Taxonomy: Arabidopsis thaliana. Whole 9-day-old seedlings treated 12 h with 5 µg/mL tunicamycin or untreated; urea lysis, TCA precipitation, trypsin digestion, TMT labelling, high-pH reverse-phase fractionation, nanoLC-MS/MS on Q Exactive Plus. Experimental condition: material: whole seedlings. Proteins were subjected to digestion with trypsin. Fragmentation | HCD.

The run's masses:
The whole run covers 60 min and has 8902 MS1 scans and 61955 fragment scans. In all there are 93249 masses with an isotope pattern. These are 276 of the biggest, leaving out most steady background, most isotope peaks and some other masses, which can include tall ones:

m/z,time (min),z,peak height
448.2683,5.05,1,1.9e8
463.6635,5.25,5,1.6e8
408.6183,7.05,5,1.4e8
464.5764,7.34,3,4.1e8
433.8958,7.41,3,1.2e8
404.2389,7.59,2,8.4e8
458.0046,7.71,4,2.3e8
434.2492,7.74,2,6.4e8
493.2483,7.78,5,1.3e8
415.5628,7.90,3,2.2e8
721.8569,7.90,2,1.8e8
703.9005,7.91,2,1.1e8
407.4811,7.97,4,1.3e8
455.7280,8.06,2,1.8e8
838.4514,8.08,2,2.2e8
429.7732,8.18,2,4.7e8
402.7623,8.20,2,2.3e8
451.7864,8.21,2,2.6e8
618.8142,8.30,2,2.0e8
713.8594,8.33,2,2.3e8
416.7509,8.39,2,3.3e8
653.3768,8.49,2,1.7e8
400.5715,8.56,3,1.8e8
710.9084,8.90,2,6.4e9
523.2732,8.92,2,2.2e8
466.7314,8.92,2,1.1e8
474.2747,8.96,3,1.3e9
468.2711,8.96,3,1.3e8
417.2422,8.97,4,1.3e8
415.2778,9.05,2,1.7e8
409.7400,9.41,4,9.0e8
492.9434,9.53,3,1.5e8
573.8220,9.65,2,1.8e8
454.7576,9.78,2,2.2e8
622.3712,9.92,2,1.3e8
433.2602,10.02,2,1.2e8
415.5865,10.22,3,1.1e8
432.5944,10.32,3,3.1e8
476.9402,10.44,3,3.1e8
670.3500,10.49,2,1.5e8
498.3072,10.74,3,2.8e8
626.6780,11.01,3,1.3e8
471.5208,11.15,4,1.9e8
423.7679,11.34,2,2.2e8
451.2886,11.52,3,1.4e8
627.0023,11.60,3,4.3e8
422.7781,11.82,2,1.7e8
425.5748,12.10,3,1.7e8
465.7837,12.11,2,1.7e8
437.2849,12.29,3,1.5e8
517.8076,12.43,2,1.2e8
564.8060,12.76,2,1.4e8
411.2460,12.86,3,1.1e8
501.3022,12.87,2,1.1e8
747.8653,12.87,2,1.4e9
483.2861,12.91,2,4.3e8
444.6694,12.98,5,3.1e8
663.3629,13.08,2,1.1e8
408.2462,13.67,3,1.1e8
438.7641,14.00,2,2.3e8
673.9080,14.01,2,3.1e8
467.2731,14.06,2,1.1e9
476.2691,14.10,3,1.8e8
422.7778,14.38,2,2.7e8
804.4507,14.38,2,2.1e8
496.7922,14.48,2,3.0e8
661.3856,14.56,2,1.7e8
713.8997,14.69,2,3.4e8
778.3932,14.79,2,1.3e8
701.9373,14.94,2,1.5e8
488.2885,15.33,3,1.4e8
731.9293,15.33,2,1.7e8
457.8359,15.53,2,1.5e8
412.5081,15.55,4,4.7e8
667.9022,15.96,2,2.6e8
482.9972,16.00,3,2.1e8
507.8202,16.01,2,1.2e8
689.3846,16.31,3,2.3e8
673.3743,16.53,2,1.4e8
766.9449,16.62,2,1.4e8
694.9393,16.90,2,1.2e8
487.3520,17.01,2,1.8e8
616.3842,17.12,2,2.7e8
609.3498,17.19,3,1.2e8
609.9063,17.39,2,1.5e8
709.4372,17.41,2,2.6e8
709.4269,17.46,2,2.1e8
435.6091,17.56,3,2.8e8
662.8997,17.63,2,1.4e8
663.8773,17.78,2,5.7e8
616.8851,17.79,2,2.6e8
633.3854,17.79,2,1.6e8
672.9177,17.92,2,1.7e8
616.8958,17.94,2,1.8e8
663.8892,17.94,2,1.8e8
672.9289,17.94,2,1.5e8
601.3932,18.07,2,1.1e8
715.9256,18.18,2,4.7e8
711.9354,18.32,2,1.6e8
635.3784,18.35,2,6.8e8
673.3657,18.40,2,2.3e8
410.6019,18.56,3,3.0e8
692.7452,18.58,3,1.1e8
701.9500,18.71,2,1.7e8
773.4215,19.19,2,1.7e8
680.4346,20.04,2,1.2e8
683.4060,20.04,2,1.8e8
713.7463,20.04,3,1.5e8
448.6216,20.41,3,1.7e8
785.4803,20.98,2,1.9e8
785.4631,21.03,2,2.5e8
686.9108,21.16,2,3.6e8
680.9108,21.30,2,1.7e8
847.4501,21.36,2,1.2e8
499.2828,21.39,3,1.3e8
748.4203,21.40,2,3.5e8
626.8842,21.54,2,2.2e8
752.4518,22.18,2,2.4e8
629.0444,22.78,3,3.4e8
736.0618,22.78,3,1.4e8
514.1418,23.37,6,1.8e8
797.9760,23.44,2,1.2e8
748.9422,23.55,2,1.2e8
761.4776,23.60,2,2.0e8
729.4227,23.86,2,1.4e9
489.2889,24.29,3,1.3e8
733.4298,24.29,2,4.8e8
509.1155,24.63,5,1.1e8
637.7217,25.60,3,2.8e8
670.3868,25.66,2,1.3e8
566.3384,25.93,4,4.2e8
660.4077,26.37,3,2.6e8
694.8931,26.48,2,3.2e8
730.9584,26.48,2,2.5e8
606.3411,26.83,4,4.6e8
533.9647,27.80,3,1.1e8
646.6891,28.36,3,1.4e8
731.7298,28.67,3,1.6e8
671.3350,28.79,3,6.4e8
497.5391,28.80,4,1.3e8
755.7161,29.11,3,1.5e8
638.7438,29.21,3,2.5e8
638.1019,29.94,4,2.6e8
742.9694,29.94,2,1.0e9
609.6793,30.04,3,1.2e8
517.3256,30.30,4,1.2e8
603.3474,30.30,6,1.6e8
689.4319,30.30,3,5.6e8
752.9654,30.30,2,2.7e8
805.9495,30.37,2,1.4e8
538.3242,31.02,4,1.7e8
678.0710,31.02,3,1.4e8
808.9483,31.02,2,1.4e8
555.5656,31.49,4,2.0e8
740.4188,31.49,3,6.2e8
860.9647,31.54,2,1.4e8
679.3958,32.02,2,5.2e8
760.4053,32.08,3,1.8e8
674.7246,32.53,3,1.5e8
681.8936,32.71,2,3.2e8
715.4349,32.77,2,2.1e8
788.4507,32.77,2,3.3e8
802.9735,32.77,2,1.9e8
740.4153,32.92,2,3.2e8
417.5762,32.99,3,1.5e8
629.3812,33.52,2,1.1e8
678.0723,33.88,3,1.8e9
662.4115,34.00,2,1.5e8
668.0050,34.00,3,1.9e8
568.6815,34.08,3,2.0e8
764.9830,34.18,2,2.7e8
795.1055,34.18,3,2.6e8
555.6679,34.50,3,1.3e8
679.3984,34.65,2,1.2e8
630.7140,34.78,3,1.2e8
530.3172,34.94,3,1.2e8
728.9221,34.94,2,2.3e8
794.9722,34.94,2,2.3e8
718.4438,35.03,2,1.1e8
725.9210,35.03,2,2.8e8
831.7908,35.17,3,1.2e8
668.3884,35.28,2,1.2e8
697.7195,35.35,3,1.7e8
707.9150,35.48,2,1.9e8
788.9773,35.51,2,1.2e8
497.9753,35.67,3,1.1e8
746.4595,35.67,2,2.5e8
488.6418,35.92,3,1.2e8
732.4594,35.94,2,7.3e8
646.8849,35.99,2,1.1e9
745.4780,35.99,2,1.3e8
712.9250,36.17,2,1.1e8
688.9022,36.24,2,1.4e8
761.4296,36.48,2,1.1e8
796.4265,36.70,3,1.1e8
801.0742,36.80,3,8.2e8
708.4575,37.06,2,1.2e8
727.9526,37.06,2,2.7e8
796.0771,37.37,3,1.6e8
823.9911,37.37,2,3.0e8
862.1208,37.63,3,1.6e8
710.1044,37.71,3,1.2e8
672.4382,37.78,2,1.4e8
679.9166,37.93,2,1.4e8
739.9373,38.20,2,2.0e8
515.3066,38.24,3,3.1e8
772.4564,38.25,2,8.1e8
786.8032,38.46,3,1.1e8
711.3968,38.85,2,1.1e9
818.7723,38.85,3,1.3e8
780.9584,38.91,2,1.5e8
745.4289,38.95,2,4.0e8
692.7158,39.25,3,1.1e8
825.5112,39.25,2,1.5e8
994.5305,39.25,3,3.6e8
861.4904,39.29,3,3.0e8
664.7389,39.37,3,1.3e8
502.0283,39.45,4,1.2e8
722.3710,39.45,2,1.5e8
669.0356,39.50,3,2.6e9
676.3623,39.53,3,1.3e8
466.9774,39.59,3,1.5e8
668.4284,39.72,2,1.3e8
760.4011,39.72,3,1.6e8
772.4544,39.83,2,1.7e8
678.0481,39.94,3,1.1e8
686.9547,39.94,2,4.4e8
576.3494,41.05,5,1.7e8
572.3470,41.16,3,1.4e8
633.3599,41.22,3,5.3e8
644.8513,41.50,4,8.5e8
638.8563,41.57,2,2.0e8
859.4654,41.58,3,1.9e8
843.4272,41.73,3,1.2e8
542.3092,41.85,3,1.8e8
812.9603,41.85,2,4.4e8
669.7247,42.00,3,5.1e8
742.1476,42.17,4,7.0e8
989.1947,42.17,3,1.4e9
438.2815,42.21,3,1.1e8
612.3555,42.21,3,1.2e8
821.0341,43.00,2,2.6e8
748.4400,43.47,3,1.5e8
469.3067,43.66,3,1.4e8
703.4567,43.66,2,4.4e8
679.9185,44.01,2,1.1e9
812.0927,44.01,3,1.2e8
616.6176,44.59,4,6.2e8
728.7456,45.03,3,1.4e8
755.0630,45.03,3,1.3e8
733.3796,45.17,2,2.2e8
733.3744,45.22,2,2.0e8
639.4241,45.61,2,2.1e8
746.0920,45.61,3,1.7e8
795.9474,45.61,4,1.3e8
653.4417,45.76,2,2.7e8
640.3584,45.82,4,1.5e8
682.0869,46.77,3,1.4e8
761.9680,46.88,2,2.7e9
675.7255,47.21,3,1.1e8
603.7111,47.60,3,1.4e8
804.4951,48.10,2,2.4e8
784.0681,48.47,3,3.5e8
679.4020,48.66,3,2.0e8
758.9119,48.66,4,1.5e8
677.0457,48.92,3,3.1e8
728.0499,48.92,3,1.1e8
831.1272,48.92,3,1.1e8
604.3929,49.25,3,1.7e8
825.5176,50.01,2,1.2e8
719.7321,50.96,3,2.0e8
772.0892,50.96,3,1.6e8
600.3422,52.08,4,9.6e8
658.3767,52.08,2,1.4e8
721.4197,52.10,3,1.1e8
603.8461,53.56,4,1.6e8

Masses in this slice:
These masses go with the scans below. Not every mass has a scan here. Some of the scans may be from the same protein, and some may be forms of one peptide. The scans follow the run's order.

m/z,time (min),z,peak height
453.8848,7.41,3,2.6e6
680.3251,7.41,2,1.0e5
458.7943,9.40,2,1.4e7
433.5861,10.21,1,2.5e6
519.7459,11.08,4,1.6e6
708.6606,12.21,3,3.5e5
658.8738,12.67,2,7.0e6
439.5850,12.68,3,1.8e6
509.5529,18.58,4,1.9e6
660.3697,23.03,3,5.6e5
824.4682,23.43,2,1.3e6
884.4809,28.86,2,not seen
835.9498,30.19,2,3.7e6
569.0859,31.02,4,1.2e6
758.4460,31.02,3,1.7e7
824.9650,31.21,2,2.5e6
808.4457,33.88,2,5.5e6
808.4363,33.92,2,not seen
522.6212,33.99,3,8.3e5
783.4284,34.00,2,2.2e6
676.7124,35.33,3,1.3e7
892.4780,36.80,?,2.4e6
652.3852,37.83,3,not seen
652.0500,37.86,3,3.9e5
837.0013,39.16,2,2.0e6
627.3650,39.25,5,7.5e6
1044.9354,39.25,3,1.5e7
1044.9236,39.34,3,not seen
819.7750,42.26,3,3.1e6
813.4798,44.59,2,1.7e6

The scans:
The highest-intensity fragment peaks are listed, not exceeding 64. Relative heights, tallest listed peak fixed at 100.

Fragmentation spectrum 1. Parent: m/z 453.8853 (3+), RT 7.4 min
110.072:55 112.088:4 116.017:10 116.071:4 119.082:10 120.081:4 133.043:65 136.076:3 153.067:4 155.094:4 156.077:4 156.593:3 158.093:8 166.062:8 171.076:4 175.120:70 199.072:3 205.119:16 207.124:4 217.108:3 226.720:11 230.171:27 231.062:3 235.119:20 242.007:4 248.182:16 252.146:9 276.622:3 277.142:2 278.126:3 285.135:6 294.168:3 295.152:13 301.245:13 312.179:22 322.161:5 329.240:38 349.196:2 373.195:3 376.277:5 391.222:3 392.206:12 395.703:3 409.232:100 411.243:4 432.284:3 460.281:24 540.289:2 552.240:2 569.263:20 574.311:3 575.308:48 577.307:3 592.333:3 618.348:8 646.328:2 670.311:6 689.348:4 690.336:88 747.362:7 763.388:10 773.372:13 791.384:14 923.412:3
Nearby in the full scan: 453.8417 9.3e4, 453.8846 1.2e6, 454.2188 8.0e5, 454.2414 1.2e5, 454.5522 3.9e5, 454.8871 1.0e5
Labelled peaks:
175.12	y1
312.18	y2
156.59	y2++
409.23	y3
205.12	y3++
569.26	y4
285.14	y4++
670.31	y5
329.24	b1
460.28	b2
575.31	b3
690.34	b4
791.38	b5
158.09	y1-NH3
294.17	y2-H2O
295.15	y2-NH3
391.22	y3-H2O
392.21	y3-NH3
552.24	y4-NH3
276.62	y4-NH3++
773.37	b5-H2O
301.25	a1
432.28	a2
763.39	a5
207.12	int. PH-CO
231.06	int. DD
235.12	int. PH
110.07	H immonium
112.09	R-NH3 immonium
133.04	C(cam) immonium
230.17	tag ion
Peptide: (tmt)-VMDDTC(cam)PHR (confidence 99%)
Protein: Protochlorophyllide-dependent translocon component 52, chloroplastic (PTC52, Q8W496)

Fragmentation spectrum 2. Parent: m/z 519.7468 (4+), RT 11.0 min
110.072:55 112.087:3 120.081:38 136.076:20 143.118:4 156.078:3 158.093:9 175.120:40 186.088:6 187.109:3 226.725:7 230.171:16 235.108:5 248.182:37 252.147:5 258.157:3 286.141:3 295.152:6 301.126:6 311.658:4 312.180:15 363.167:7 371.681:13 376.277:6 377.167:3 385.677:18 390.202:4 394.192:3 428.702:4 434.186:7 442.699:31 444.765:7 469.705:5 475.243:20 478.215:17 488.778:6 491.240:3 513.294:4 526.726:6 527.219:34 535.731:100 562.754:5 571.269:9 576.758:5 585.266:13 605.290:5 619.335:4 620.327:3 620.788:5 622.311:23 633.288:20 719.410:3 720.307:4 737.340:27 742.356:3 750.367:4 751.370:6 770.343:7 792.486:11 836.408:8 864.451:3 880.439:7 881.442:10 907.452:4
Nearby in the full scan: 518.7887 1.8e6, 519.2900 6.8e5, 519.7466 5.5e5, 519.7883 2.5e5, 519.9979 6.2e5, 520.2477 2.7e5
Labelled peaks:
175.12	y1
312.18	y2
475.24	y3
622.31	y4
311.66	y4++
737.34	y5
836.41	y6
907.45	y7
390.20	b1
633.29	b3
770.34	b4
385.68	b4++
442.70	b5++
478.22	b6++
535.73	b7++
585.27	b8++
620.79	b9++
158.09	y1-NH3
295.15	y2-NH3
720.31	y5-NH3
377.17	b4-NH3++
434.19	b5-NH3++
469.71	b6-NH3++
526.73	b7-H2O++
527.22	b7-NH3++
576.76	b8-NH3++
605.29	a3
742.36	a4
186.09	int. NA
286.14	int. ADV
301.13	int. YH
110.07	H immonium
112.09	R-NH3 immonium
120.08	F immonium
136.08	Y immonium
230.17	tag ion
Peptide: (tmt)-C(cam)ENHNADVAVDFYHR (confidence 99%)
Protein: Beta-D-glucopyranosyl abscisate beta-glucosidase (BGLU18, Q9SE50)

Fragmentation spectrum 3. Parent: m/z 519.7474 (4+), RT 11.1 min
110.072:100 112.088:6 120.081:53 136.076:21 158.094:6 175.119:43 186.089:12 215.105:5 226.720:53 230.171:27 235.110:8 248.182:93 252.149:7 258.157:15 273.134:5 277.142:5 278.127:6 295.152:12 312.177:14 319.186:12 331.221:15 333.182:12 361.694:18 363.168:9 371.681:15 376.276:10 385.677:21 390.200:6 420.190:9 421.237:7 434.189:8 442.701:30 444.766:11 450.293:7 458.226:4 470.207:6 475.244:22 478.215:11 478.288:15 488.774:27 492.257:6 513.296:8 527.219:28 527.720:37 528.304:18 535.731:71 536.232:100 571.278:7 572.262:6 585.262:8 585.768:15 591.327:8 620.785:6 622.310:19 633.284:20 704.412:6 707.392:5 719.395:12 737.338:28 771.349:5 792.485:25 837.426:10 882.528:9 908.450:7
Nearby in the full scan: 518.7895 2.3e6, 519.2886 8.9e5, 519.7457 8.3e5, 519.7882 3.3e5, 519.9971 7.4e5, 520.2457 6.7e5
Same precursor as scan 2 and at about the same time. Shared peaks include that scan's b7++, b8++, b9++, y1, y2, y3, y4 and y5.
Labelled peaks:
175.12	y1
312.18	y2
475.24	y3
622.31	y4
737.34	y5
390.20	b1
633.28	b3
385.68	b4++
442.70	b5++
478.22	b6++
535.73	b7++
585.26	b8++
620.79	b9++
158.09	y1-NH3
295.15	y2-NH3
434.19	b5-NH3++
527.22	b7-NH3++
186.09	int. NA
215.11	int. DV
110.07	H immonium
112.09	R-NH3 immonium
120.08	F immonium
136.08	Y immonium
230.17	tag ion
527.72	b7-NH3++ iso1
Peptide: (tmt)-C(cam)ENHNADVAVDFYHR (confidence 99%)
Protein: Beta-D-glucopyranosyl abscisate beta-glucosidase (BGLU18, Q9SE50)

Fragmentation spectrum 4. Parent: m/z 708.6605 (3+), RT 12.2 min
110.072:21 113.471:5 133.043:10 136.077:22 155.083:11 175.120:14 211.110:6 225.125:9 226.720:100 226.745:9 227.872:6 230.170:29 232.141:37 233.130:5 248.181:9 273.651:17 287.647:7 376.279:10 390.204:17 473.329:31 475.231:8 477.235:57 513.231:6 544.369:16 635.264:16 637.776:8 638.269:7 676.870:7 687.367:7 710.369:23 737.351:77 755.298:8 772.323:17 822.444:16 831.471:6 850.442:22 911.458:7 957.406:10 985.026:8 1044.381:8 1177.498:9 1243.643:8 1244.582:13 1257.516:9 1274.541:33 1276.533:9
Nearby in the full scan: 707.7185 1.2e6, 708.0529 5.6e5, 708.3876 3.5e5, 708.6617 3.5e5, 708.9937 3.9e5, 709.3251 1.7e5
Labelled peaks:
175.12	y1
232.14	y2
475.23	y4
635.26	y5
772.32	y6
957.41	y8
1177.50	y10
1274.54	y11
637.78	y11++
390.20	b1
477.24	b2
737.35	b4
850.44	b5
755.30	y6-NH3
1257.52	y11-NH3
822.44	a5
155.08	int. PG
110.07	H immonium
133.04	C(cam) immonium
136.08	Y immonium
230.17	tag ion
638.27	y11++ iso1
Peptide: (tmt)-C(cam)SPYIPGYGQHC(cam)QDGR (confidence 90%)
Protein: Beta-D-glucopyranosyl abscisate beta-glucosidase (BGLU18, Q9SE50)

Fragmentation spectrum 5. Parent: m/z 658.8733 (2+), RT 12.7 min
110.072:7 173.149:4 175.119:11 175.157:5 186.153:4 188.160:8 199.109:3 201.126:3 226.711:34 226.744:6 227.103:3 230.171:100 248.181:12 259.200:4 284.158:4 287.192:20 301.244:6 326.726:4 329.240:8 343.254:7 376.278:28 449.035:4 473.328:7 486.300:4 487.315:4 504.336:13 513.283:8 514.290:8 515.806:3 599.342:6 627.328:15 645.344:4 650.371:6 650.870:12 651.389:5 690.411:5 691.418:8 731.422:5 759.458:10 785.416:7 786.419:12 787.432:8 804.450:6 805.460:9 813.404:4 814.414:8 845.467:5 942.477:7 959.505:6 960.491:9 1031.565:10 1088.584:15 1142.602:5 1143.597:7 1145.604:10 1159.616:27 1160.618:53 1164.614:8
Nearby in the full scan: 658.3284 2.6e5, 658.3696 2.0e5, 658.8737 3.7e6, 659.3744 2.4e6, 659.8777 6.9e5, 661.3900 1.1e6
Labelled peaks:
376.28	y1
504.34	y2
690.41	y3
804.45	y4
287.19	b1
513.28	b3
627.33	b4
813.40	b5
487.32	y2-NH3
787.43	y4-NH3
259.20	a1
785.42	a5
650.37	parent-NH3++
230.17	tag ion
Peptide: (tmt)-GPENWQK(tmt) (confidence 90%)
Protein: Protochlorophyllide-dependent translocon component 52, chloroplastic (PTC52, Q8W496)

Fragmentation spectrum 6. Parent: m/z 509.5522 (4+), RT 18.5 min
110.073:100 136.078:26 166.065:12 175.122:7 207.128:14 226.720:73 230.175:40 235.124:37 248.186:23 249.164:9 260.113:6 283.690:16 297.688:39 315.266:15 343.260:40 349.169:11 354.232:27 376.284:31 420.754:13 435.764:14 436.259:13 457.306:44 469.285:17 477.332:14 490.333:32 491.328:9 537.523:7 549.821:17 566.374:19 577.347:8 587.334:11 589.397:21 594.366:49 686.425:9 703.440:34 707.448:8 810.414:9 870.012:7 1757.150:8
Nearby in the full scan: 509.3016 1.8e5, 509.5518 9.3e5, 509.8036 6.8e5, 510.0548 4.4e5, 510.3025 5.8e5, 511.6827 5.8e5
Labelled peaks:
376.28	y1
490.33	y2
589.40	y3
703.44	y4
420.75	y5++
469.29	y6++
343.26	b1
457.31	b2
594.37	b3
297.69	b3++
707.45	b4
354.23	b4++
435.76	b5++
549.82	b7++
686.43	y4-NH3
577.35	b3-NH3
315.27	a1
566.37	a3
207.13	int. PH-CO
235.12	int. PH
349.17	int. PHN
110.07	H immonium
136.08	Y immonium
230.18	tag ion
436.26	b5++ iso1
491.33	y2 iso1
Peptide: (tmt)-INHIYIDPHNVNK(tmt) (confidence 99%)
Protein: GDP-mannose 4,6 dehydratase 2 (MUR1, P93031)

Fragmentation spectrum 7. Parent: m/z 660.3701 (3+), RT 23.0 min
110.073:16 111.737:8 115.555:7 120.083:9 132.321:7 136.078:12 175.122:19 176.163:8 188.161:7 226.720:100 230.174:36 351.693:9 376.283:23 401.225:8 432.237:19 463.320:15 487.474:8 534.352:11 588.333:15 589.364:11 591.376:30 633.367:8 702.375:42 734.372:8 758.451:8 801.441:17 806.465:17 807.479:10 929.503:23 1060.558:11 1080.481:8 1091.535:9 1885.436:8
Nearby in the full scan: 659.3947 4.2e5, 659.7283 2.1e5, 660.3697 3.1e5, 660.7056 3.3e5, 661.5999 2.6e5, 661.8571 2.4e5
Labelled peaks:
376.28	y1
463.32	y2
534.35	y3
591.38	y4
806.47	y6
432.24	b2
588.33	b4
702.38	b5
801.44	b6
929.50	b7
1060.56	b8
230.17	tag ion
807.48	y6 iso1
Peptide: (tmt)-SN(deam)GVNVQMISQGASK(tmt) (confidence 98%)
Protein: Aspartokinase 2, chloroplastic (AK2, O23653)

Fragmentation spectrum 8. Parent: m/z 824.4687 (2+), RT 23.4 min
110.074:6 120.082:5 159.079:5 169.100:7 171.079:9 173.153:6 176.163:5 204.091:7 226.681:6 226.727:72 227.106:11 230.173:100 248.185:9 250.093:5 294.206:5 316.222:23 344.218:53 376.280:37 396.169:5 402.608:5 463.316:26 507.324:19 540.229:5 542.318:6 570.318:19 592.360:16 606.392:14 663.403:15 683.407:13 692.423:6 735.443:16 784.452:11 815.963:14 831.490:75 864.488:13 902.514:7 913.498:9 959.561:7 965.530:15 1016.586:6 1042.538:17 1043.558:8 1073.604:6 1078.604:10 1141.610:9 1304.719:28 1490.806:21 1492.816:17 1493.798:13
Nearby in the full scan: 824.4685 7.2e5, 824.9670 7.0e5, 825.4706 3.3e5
Labelled peaks:
376.28	y1
507.32	y2
606.39	y3
735.44	y4
864.49	y5
965.53	y6
1078.60	y7
1304.72	y9
344.22	b1
570.32	b3
683.41	b4
784.45	b5
913.50	b6
1042.54	b7
1141.61	b8
316.22	a1
542.32	a3
815.96	parent-NH3++
230.17	tag ion
1043.56	b7 iso1
Peptide: (tmt)-NPELTEEVMK(tmt) (confidence 99%)
Protein: Long chain acyl-CoA synthetase 1 (LACS1, O22898)

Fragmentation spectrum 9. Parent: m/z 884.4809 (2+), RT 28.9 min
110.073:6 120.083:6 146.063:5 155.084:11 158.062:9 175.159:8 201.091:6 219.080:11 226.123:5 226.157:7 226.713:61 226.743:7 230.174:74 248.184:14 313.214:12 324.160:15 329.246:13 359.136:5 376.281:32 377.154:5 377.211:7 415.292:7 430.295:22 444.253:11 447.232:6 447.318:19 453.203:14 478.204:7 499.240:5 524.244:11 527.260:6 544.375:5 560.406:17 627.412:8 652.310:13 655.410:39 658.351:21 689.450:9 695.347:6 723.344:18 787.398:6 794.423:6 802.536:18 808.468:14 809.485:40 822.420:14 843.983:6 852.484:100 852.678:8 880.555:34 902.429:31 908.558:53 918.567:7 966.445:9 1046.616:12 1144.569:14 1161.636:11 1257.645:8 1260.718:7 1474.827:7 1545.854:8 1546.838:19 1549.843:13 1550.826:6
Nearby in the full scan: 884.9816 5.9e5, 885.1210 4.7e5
Labelled peaks:
376.28	y1
447.32	y2
560.41	y3
689.45	y4
802.54	y5
1046.62	y7
1161.64	y8
1260.72	y9
377.21	b1
430.30	y2-NH3
444.25	b2-CH4SO
658.35	b4-CH4SO
787.40	b5-CH4SO
902.43	b6-CH4SO
1144.57	b8-CH4SO
1257.65	b9-CH4SO
852.48	parent-CH4SO++
230.17	tag ion
Peptide: (tmt)-M(ox)MVDEDLELAK(tmt) (confidence 95%)
Protein: GDP-mannose 4,6 dehydratase 2 (MUR1, P93031) (or a close relative)

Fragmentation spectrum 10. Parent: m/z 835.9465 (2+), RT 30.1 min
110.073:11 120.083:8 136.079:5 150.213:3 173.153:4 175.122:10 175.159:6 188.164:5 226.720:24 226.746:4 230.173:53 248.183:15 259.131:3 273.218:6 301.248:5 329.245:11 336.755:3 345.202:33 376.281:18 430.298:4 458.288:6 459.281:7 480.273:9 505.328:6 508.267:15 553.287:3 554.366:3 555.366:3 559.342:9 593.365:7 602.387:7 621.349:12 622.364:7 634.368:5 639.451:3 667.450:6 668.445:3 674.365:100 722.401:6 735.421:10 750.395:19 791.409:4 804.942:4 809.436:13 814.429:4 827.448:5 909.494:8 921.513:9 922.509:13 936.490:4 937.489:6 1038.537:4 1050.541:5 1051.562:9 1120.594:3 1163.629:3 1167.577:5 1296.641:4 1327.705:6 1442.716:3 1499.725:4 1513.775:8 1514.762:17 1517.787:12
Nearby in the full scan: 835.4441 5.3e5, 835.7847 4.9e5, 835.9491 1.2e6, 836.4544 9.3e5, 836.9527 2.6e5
Labelled peaks:
376.28	y1
505.33	y2
634.37	y3
735.42	y4
921.51	y5
1050.54	y6
1163.63	y7
345.20	b1
508.27	b2
621.35	b3
750.40	b4
936.49	b5
480.27	a2
593.37	a3
722.40	a4
827.45	parent-NH3++
136.08	Y immonium
230.17	tag ion
622.36	b3 iso1
Peptide: (tmt)-DYLEWTEEK(tmt) (confidence 99%)
Protein: Lysophospholipid acyltransferase 2 (LPCAT2, Q9CAN8)

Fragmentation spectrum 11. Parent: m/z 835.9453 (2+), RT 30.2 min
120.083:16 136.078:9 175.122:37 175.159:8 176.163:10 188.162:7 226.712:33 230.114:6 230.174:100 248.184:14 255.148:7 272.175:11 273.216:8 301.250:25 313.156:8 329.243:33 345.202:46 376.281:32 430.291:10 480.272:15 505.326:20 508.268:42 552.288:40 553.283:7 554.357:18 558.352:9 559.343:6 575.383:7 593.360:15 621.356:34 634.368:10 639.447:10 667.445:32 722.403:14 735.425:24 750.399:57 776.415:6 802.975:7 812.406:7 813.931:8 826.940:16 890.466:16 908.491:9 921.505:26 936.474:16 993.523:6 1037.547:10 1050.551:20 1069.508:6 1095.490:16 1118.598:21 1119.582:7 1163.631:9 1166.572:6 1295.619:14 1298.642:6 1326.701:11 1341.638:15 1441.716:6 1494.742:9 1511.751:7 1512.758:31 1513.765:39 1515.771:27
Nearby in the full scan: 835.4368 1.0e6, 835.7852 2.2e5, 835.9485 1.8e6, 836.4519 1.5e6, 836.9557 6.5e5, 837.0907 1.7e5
Same precursor as scan 10 and at about the same time. Recurring here: that scan's b5, y1, y2, y3, y4, y5, y6 and y7.
Labelled peaks:
376.28	y1
505.33	y2
634.37	y3
735.43	y4
921.51	y5
1050.55	y6
1163.63	y7
1326.70	y8
345.20	b1
508.27	b2
621.36	b3
750.40	b4
936.47	b5
1166.57	b7
1295.62	b8
480.27	a2
593.36	a3
722.40	a4
908.49	a5
826.94	parent-H2O++
136.08	Y immonium
230.17	tag ion
Peptide: (tmt)-DYLEWTEEK(tmt) (confidence 99%)
Protein: Lysophospholipid acyltransferase 2 (LPCAT2, Q9CAN8)

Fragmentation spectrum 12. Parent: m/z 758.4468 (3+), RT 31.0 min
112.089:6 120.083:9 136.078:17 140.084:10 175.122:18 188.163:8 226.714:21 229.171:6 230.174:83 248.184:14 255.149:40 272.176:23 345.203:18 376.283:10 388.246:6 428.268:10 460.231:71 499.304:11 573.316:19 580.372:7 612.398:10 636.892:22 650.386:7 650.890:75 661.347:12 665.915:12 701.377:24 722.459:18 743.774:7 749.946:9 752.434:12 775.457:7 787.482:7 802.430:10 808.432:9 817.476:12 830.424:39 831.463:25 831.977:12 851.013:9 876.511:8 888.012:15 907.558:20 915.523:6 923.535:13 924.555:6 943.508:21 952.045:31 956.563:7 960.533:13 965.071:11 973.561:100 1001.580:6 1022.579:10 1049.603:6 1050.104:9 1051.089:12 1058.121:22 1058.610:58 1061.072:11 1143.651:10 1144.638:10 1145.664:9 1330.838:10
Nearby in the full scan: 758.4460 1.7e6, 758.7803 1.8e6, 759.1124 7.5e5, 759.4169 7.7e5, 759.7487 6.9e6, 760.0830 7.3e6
Labelled peaks:
175.12	y1
272.18	y2
428.27	y4
499.30	y5
612.40	y6
775.46	y7
876.51	y8
973.56	y9
665.92	y10++
722.46	y11++
851.01	y13++
907.56	y14++
965.07	y15++
345.20	b1
460.23	b2
573.32	b3
701.38	b4
830.42	b5
943.51	b6
650.89	b7++
749.95	b9++
888.01	b11++
923.54	b12++
952.05	b13++
1001.58	b14++
1050.10	b15++
255.15	y2-NH3
956.56	y15-NH3++
802.43	a5
915.52	a6
112.09	R-NH3 immonium
136.08	Y immonium
230.17	tag ion
Peptide: (tmt)-DDIQELK(tmt)PTYLAGVPR (confidence 99%)
Protein: Long chain acyl-CoA synthetase 1 (LACS1, O22898)

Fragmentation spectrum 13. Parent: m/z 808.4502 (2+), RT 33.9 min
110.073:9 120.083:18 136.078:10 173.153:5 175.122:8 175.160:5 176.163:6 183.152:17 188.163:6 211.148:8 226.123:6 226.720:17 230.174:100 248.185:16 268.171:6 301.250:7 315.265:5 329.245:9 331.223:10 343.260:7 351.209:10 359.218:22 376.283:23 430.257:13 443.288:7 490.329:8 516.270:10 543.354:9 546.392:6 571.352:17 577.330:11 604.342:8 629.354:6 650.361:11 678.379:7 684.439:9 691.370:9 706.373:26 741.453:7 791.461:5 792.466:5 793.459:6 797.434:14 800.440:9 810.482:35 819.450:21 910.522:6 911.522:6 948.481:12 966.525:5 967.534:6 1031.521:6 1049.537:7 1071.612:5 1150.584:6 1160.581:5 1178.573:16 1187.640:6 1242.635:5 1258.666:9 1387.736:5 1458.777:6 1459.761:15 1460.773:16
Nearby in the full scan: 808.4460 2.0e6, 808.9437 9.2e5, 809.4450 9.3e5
Labelled peaks:
376.28	y1
490.33	y2
650.36	y3
797.43	y4
910.52	y5
359.22	b1
430.26	b2
577.33	b3
706.37	b4
819.45	b5
966.53	b6
331.22	a1
678.38	a4
791.46	a5
120.08	F immonium
230.17	tag ion
911.52	y5 iso1
967.53	b6 iso1
Peptide: (tmt)-EAFEIFC(cam)NK(tmt) (confidence 99%)
Protein: Cullin-1 (AT9943_LOCUS14653, A0A7G2EVP4)
Probably co-isolated: (tmt)-NGDIITIDIGK(tmt) [z=2] - b3 516.27, y3 546.39, b4 629.35, b8 1071.61

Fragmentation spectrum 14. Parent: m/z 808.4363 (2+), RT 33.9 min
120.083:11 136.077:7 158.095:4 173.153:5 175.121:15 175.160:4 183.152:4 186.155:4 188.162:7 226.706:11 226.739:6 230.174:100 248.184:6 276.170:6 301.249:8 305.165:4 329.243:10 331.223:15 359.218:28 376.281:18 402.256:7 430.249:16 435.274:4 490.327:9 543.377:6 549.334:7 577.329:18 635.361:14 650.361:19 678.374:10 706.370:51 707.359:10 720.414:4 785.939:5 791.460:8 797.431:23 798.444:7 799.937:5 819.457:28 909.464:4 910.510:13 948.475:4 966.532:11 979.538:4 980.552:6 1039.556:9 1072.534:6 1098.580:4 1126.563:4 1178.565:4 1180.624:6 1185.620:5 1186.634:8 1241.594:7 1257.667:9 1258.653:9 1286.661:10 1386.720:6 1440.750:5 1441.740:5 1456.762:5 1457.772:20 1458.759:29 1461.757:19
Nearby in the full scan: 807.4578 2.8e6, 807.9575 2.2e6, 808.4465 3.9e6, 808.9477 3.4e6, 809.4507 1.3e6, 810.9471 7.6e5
The same precursor as scan 13 and at about the same time. The peaks in common include that scan's b4, b5, b6, y1, y2, y3, y4 and y5.
Labelled peaks:
376.28	y1
490.33	y2
650.36	y3
797.43	y4
910.51	y5
1039.56	y6
1186.63	y7
1257.67	y8
359.22	b1
577.33	b3
706.37	b4
819.46	b5
966.53	b6
1126.56	b7
331.22	a1
402.26	a2
549.33	a3
678.37	a4
791.46	a5
1098.58	a7
799.94	parent-NH3++
120.08	F immonium
230.17	tag ion
798.44	y4 iso1
1258.65	y8 iso1
Peptide: (tmt)-EAFEIFC(cam)NK(tmt) (confidence 99%)
Protein: Cullin-1 (AT9943_LOCUS14653, A0A7G2EVP4)
Probably co-isolated: (tmt)-VTLYGTDAEIFR [z=2] - y1 175.12, y3 435.27, b3 543.38, y5 635.36, b7 979.54

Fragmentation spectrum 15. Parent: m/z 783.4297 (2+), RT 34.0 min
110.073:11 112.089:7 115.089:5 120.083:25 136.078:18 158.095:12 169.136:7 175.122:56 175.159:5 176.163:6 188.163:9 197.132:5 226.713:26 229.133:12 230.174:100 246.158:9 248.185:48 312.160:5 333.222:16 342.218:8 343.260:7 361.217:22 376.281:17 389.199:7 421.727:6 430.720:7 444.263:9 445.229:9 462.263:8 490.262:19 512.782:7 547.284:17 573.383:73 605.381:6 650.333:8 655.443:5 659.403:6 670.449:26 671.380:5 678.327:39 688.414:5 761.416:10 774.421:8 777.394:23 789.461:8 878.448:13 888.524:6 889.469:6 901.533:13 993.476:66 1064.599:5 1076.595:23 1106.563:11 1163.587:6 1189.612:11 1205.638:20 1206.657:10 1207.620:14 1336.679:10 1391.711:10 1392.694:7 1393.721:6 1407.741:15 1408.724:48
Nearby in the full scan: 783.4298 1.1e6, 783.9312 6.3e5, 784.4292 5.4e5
Labelled peaks:
175.12	y1
246.16	y2
573.38	y5
688.41	y6
789.46	y7
888.52	y8
1076.60	y10
1205.64	y11
361.22	b1
490.26	b2
547.28	b3
678.33	b4
777.39	b5
878.45	b6
993.48	b7
1106.56	b8
1207.62	b9
158.10	y1-NH3
229.13	y2-NH3
342.22	y3-NH3
671.38	y6-NH3
333.22	a1
462.26	a2
650.33	a4
774.42	parent-H2O++
389.20	int. GMVT
112.09	R-NH3 immonium
230.17	tag ion
1206.66	y11 iso1
Peptide: (tmt)-MEGMVTDLTLAR (confidence 95%) / (tmt)-MEGMVTDITLAR (confidence 5%)
I/L variants: identical fragment masses.
Protein: Cullin-1 (AT9943_LOCUS14653, A0A7G2EVP4)

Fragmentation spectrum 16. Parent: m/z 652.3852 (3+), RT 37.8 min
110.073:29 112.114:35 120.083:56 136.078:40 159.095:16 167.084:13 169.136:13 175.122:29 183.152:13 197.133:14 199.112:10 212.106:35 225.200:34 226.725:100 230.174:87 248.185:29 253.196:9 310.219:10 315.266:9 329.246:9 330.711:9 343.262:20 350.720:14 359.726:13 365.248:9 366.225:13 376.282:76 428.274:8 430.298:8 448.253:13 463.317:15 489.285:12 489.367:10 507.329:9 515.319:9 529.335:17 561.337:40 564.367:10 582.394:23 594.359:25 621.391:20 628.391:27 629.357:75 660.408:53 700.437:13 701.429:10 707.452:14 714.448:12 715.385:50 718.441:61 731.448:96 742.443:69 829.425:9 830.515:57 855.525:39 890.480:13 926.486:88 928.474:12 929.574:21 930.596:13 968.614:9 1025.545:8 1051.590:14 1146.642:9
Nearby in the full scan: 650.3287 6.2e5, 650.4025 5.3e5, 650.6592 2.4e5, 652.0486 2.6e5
Labelled peaks:
175.12	y1
489.29	y4
715.39	y6
829.43	y7
926.49	y8
1025.55	y9
448.25	b2
561.34	b3
660.41	b4
731.45	b5
830.52	b6
929.57	b7
230.17	tag ion
Peptide: (tmt)-SMLVAVVVPNPETVNR at M+1 (confidence 99%)
Protein: Long chain acyl-CoA synthetase 1 (LACS1, O22898)

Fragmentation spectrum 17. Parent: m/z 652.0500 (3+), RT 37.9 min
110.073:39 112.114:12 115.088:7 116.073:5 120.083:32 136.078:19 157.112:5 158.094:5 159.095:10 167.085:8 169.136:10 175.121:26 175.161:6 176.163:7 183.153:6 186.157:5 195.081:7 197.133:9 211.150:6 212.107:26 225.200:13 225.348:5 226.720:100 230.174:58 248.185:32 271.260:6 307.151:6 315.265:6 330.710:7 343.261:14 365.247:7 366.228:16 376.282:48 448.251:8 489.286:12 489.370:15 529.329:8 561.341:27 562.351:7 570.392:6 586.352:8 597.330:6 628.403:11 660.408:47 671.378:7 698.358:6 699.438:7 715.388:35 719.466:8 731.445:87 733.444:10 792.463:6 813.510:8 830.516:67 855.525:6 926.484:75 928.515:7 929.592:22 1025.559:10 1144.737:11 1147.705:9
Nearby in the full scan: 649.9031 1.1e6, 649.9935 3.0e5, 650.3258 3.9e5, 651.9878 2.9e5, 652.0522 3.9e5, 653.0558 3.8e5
Labelled peaks:
175.12	y1
489.29	y4
715.39	y6
926.48	y8
1025.56	y9
448.25	b2
561.34	b3
660.41	b4
731.45	b5
830.52	b6
929.59	b7
157.11	y1-H2O
158.09	y1-NH3
698.36	y6-NH3
230.17	tag ion
562.35	b3 iso1
Peptide: (tmt)-SMLVAVVVPNPETVNR (confidence 99%)
Protein: Long chain acyl-CoA synthetase 1 (LACS1, O22898)

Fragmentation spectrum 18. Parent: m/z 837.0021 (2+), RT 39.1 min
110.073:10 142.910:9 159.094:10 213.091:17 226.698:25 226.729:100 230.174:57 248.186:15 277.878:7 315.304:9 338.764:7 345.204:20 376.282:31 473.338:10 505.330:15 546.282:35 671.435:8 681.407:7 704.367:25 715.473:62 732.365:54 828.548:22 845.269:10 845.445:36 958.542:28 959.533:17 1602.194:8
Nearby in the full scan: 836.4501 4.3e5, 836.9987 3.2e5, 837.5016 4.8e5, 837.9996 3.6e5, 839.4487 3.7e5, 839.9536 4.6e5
Labelled peaks:
376.28	y1
505.33	y2
715.47	y4
828.55	y5
345.20	b1
546.28	b3
732.37	b4
845.45	b5
958.54	b6
704.37	a4
159.09	W immonium
230.17	tag ion
959.53	b6 iso1
Peptide: (tmt)-DSNWILPIEK(tmt) (confidence 99%)
Protein: hypothetical protein (At1g78460, A0A178WHL1)

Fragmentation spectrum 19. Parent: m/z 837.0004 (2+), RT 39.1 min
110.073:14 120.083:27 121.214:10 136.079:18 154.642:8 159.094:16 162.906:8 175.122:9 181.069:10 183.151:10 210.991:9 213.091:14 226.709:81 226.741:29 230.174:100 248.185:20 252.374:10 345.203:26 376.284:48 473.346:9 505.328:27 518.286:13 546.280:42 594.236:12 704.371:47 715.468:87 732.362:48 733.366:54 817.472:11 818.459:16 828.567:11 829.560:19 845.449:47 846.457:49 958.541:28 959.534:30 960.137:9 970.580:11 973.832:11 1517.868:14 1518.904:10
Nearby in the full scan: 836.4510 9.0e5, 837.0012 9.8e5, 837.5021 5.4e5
The same precursor as scan 18 and at about the same time. Recurring here: that scan's b3, b4, b5, b6, y1, y2, y4 and y5.
Labelled peaks:
376.28	y1
505.33	y2
715.47	y4
828.57	y5
345.20	b1
546.28	b3
732.36	b4
845.45	b5
958.54	b6
518.29	a3
704.37	a4
159.09	W immonium
230.17	tag ion
846.46	b5 iso1
959.53	b6 iso1
Peptide: (tmt)-DSNWILPIEK(tmt) (confidence 99%)
Protein: hypothetical protein (At1g78460, A0A178WHL1)

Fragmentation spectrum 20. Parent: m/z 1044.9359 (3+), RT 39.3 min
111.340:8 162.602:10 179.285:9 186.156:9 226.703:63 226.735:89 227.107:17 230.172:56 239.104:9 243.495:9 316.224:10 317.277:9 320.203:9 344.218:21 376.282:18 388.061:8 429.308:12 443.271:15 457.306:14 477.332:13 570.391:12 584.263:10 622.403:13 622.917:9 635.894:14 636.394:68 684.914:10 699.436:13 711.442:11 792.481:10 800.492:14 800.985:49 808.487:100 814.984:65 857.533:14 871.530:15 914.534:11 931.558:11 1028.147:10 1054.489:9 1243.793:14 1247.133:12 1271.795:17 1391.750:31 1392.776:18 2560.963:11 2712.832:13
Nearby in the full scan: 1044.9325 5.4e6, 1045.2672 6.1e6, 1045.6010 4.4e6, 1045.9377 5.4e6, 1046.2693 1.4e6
Labelled peaks:
376.28	y1
477.33	y2
711.44	y4
808.49	y5
1391.75	y10
344.22	b1
457.31	b2
570.39	b3
699.44	b4
800.49	b5
914.53	b6
1271.80	b7
636.39	b7++
814.98	b10++
871.53	b11++
316.22	a1
429.31	a2
1243.79	a7
227.11	int. PE
584.26	int. PELED
230.17	tag ion
1392.78	y10 iso1
Peptide: (tmt)-NIIETNK(tmt)PPYIPELEDPSFTK(tmt) (confidence 99%)
Protein: Protochlorophyllide-dependent translocon component 52, chloroplastic (PTC52, Q8W496)

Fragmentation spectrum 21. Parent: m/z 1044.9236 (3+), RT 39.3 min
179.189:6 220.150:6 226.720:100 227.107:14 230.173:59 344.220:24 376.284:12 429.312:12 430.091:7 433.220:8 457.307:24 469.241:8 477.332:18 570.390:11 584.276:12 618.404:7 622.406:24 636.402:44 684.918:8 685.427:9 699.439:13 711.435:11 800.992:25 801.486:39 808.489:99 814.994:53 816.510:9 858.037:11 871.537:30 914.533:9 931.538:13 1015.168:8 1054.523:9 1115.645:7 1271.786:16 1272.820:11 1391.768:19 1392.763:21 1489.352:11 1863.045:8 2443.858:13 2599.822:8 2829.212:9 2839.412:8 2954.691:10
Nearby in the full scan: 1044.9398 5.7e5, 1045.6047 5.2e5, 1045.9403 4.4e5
The same precursor as scan 20 and at about the same time. Recurring here: scan 20's b7++, b10++, b11++, y1, y2, y4, y5 and y10.
Labelled peaks:
376.28	y1
477.33	y2
711.44	y4
808.49	y5
1391.77	y10
344.22	b1
457.31	b2
570.39	b3
699.44	b4
914.53	b6
1271.79	b7
636.40	b7++
684.92	b8++
814.99	b10++
871.54	b11++
429.31	a2
227.11	int. PE
433.22	int. PSFT
469.24	int. PELE
230.17	tag ion
685.43	b8++ iso1
1392.76	y10 iso1
Peptide: (tmt)-NIIETNK(tmt)PPYIPELEDPSFTK(tmt) (confidence 90%)
Protein: Protochlorophyllide-dependent translocon component 52, chloroplastic (PTC52, Q8W496)

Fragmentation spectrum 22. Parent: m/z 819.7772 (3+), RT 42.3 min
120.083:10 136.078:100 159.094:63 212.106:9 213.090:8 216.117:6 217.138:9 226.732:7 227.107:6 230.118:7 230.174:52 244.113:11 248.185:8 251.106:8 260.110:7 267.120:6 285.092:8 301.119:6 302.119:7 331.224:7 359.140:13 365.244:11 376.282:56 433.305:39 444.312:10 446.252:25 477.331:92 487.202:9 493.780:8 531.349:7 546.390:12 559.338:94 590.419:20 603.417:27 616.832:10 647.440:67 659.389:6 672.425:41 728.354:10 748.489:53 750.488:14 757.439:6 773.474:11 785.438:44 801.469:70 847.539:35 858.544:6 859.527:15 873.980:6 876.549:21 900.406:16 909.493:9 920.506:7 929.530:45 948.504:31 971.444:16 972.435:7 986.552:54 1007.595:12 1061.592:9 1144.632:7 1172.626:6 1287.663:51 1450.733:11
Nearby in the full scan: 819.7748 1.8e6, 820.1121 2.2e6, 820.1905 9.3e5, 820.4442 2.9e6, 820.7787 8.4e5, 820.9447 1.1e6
Labelled peaks:
376.28	y1
477.33	y2
590.42	y3
647.44	y4
748.49	y5
876.55	y6
1007.60	y7
331.22	b1
444.31	b2
559.34	b3
672.43	b4
801.47	b5
929.53	b6
986.55	b7
1172.63	b8
1287.66	b9
1450.73	b10
858.54	y6-H2O
859.53	y6-NH3
773.47	a5
1144.63	a8
212.11	int. QT-H2O
216.12	int. GW-CO
230.12	int. QT
244.11	int. GW
260.11	int. MQ
302.12	int. WD
359.14	int. GWD
487.20	int. QGWD
136.08	Y immonium
159.09	W immonium
230.17	tag ion
Peptide: (tmt)-TIDLEQGWDYMQTGITK(tmt) (confidence 99%)
Protein: Cullin-1 (AT9943_LOCUS14653, A0A7G2EVP4)

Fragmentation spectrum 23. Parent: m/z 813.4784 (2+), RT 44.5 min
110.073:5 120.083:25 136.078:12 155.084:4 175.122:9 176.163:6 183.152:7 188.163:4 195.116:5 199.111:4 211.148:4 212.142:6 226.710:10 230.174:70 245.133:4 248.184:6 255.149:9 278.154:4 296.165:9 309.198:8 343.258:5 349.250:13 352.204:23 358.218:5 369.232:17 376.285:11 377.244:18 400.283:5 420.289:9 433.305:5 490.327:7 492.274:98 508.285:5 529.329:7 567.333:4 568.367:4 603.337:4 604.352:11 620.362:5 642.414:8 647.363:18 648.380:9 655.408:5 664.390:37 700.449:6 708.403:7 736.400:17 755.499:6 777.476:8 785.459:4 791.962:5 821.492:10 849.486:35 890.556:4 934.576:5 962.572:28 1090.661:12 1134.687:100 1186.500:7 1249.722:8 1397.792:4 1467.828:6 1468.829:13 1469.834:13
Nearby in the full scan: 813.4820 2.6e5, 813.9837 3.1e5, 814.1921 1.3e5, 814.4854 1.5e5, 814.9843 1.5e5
Labelled peaks:
175.12	y1
369.23	y3
567.33	y5
664.39	y6
777.48	y7
890.56	y8
1134.69	y10
1249.72	y11
377.24	b1
492.27	b2
736.40	b4
849.49	b5
962.57	b6
255.15	y2-NH3
352.20	y3-NH3
647.36	y6-NH3
349.25	a1
708.40	a4
821.49	a5
934.58	a6
183.15	int. LP-CO
195.12	int. PP
199.11	int. PT
211.15	int. LP
245.13	int. PF
278.15	int. PPT-H2O
296.17	int. PPT
358.22	int. PFL
568.37	int. PFLLP
120.08	F immonium
230.17	tag ion
Peptide: (tmt)-FDPFLLPPTPPR (confidence 99%)
Protein: Protochlorophyllide-dependent translocon component 52, chloroplastic (PTC52, Q8W496)

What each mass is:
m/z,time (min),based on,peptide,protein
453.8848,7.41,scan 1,(tmt)-VMDDTC(cam)PHR,PTC52
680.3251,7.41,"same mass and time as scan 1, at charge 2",(tmt)-VMDDTC(cam)PHR,PTC52
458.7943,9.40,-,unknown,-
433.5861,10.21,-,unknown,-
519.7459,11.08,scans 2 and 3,(tmt)-C(cam)ENHNADVAVDFYHR,BGLU18
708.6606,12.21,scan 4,(tmt)-C(cam)SPYIPGYGQHC(cam)QDGR,BGLU18
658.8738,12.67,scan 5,(tmt)-GPENWQK(tmt),PTC52
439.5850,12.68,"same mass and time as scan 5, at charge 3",(tmt)-GPENWQK(tmt),PTC52
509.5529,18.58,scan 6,(tmt)-INHIYIDPHNVNK(tmt),MUR1
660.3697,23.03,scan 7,(tmt)-SN(deam)GVNVQMISQGASK(tmt),AK2
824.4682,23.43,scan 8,(tmt)-NPELTEEVMK(tmt),LACS1
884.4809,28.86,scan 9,(tmt)-M(ox)MVDEDLELAK(tmt),MUR1 (or a close relative)
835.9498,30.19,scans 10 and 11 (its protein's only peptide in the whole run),(tmt)-DYLEWTEEK(tmt),LPCAT2 (rests on one peptide)
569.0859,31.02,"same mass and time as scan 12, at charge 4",(tmt)-DDIQELK(tmt)PTYLAGVPR,LACS1
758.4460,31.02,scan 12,(tmt)-DDIQELK(tmt)PTYLAGVPR,LACS1
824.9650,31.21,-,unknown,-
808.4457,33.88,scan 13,(tmt)-EAFEIFC(cam)NK(tmt),Cullin-1 (A0A7G2EVP4)
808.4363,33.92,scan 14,(tmt)-EAFEIFC(cam)NK(tmt),Cullin-1 (A0A7G2EVP4)
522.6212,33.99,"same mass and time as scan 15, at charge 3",(tmt)-MEGMVTDLTLAR,Cullin-1 (A0A7G2EVP4)
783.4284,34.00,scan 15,(tmt)-MEGMVTDLTLAR,Cullin-1 (A0A7G2EVP4)
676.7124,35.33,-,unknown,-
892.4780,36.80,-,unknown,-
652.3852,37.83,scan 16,(tmt)-SMLVAVVVPNPETVNR at M+1,LACS1
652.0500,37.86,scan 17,(tmt)-SMLVAVVVPNPETVNR,LACS1
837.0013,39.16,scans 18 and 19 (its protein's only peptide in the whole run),(tmt)-DSNWILPIEK(tmt),hypothetical protein (A0A178WHL1) (rests on one peptide)
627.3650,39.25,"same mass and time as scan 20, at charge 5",(tmt)-NIIETNK(tmt)PPYIPELEDPSFTK(tmt),PTC52
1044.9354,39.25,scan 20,(tmt)-NIIETNK(tmt)PPYIPELEDPSFTK(tmt),PTC52
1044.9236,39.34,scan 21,(tmt)-NIIETNK(tmt)PPYIPELEDPSFTK(tmt),PTC52
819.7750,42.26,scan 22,(tmt)-TIDLEQGWDYMQTGITK(tmt),Cullin-1 (A0A7G2EVP4)
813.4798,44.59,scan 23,(tmt)-FDPFLLPPTPPR,PTC52

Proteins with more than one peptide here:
- Scans 1, 5, 20, 21 and 23: 4 peptides of Protochlorophyllide-dependent translocon component 52, chloroplastic (PTC52, Q8W496). These scans cover residues 122-130, 205-225, 419-425 and 458-469 of its 559 residues.
- Scans 2, 3 and 4: 2 peptides of Beta-D-glucopyranosyl abscisate beta-glucosidase (BGLU18, Q9SE50). These scans cover residues 84-98 and 226-241 of its 528 residues.
- Scans 6 and 9: 2 peptides of GDP-mannose 4,6 dehydratase 2 (MUR1, P93031). These scans cover residues 70-82 and 346-356 of its 373 residues. 1 of the peptides could also come from a close relative.
- Scans 8, 12, 16 and 17: 3 peptides of Long chain acyl-CoA synthetase 1 (LACS1, O22898). These scans cover residues 306-321, 482-491 and 554-569 of its 660 residues.
- Scans 13, 14, 15 and 22: 3 peptides of Cullin-1 (AT9943_LOCUS14653, A0A7G2EVP4). These scans cover residues 5-21, 369-377 and 471-482 of its 1007 residues.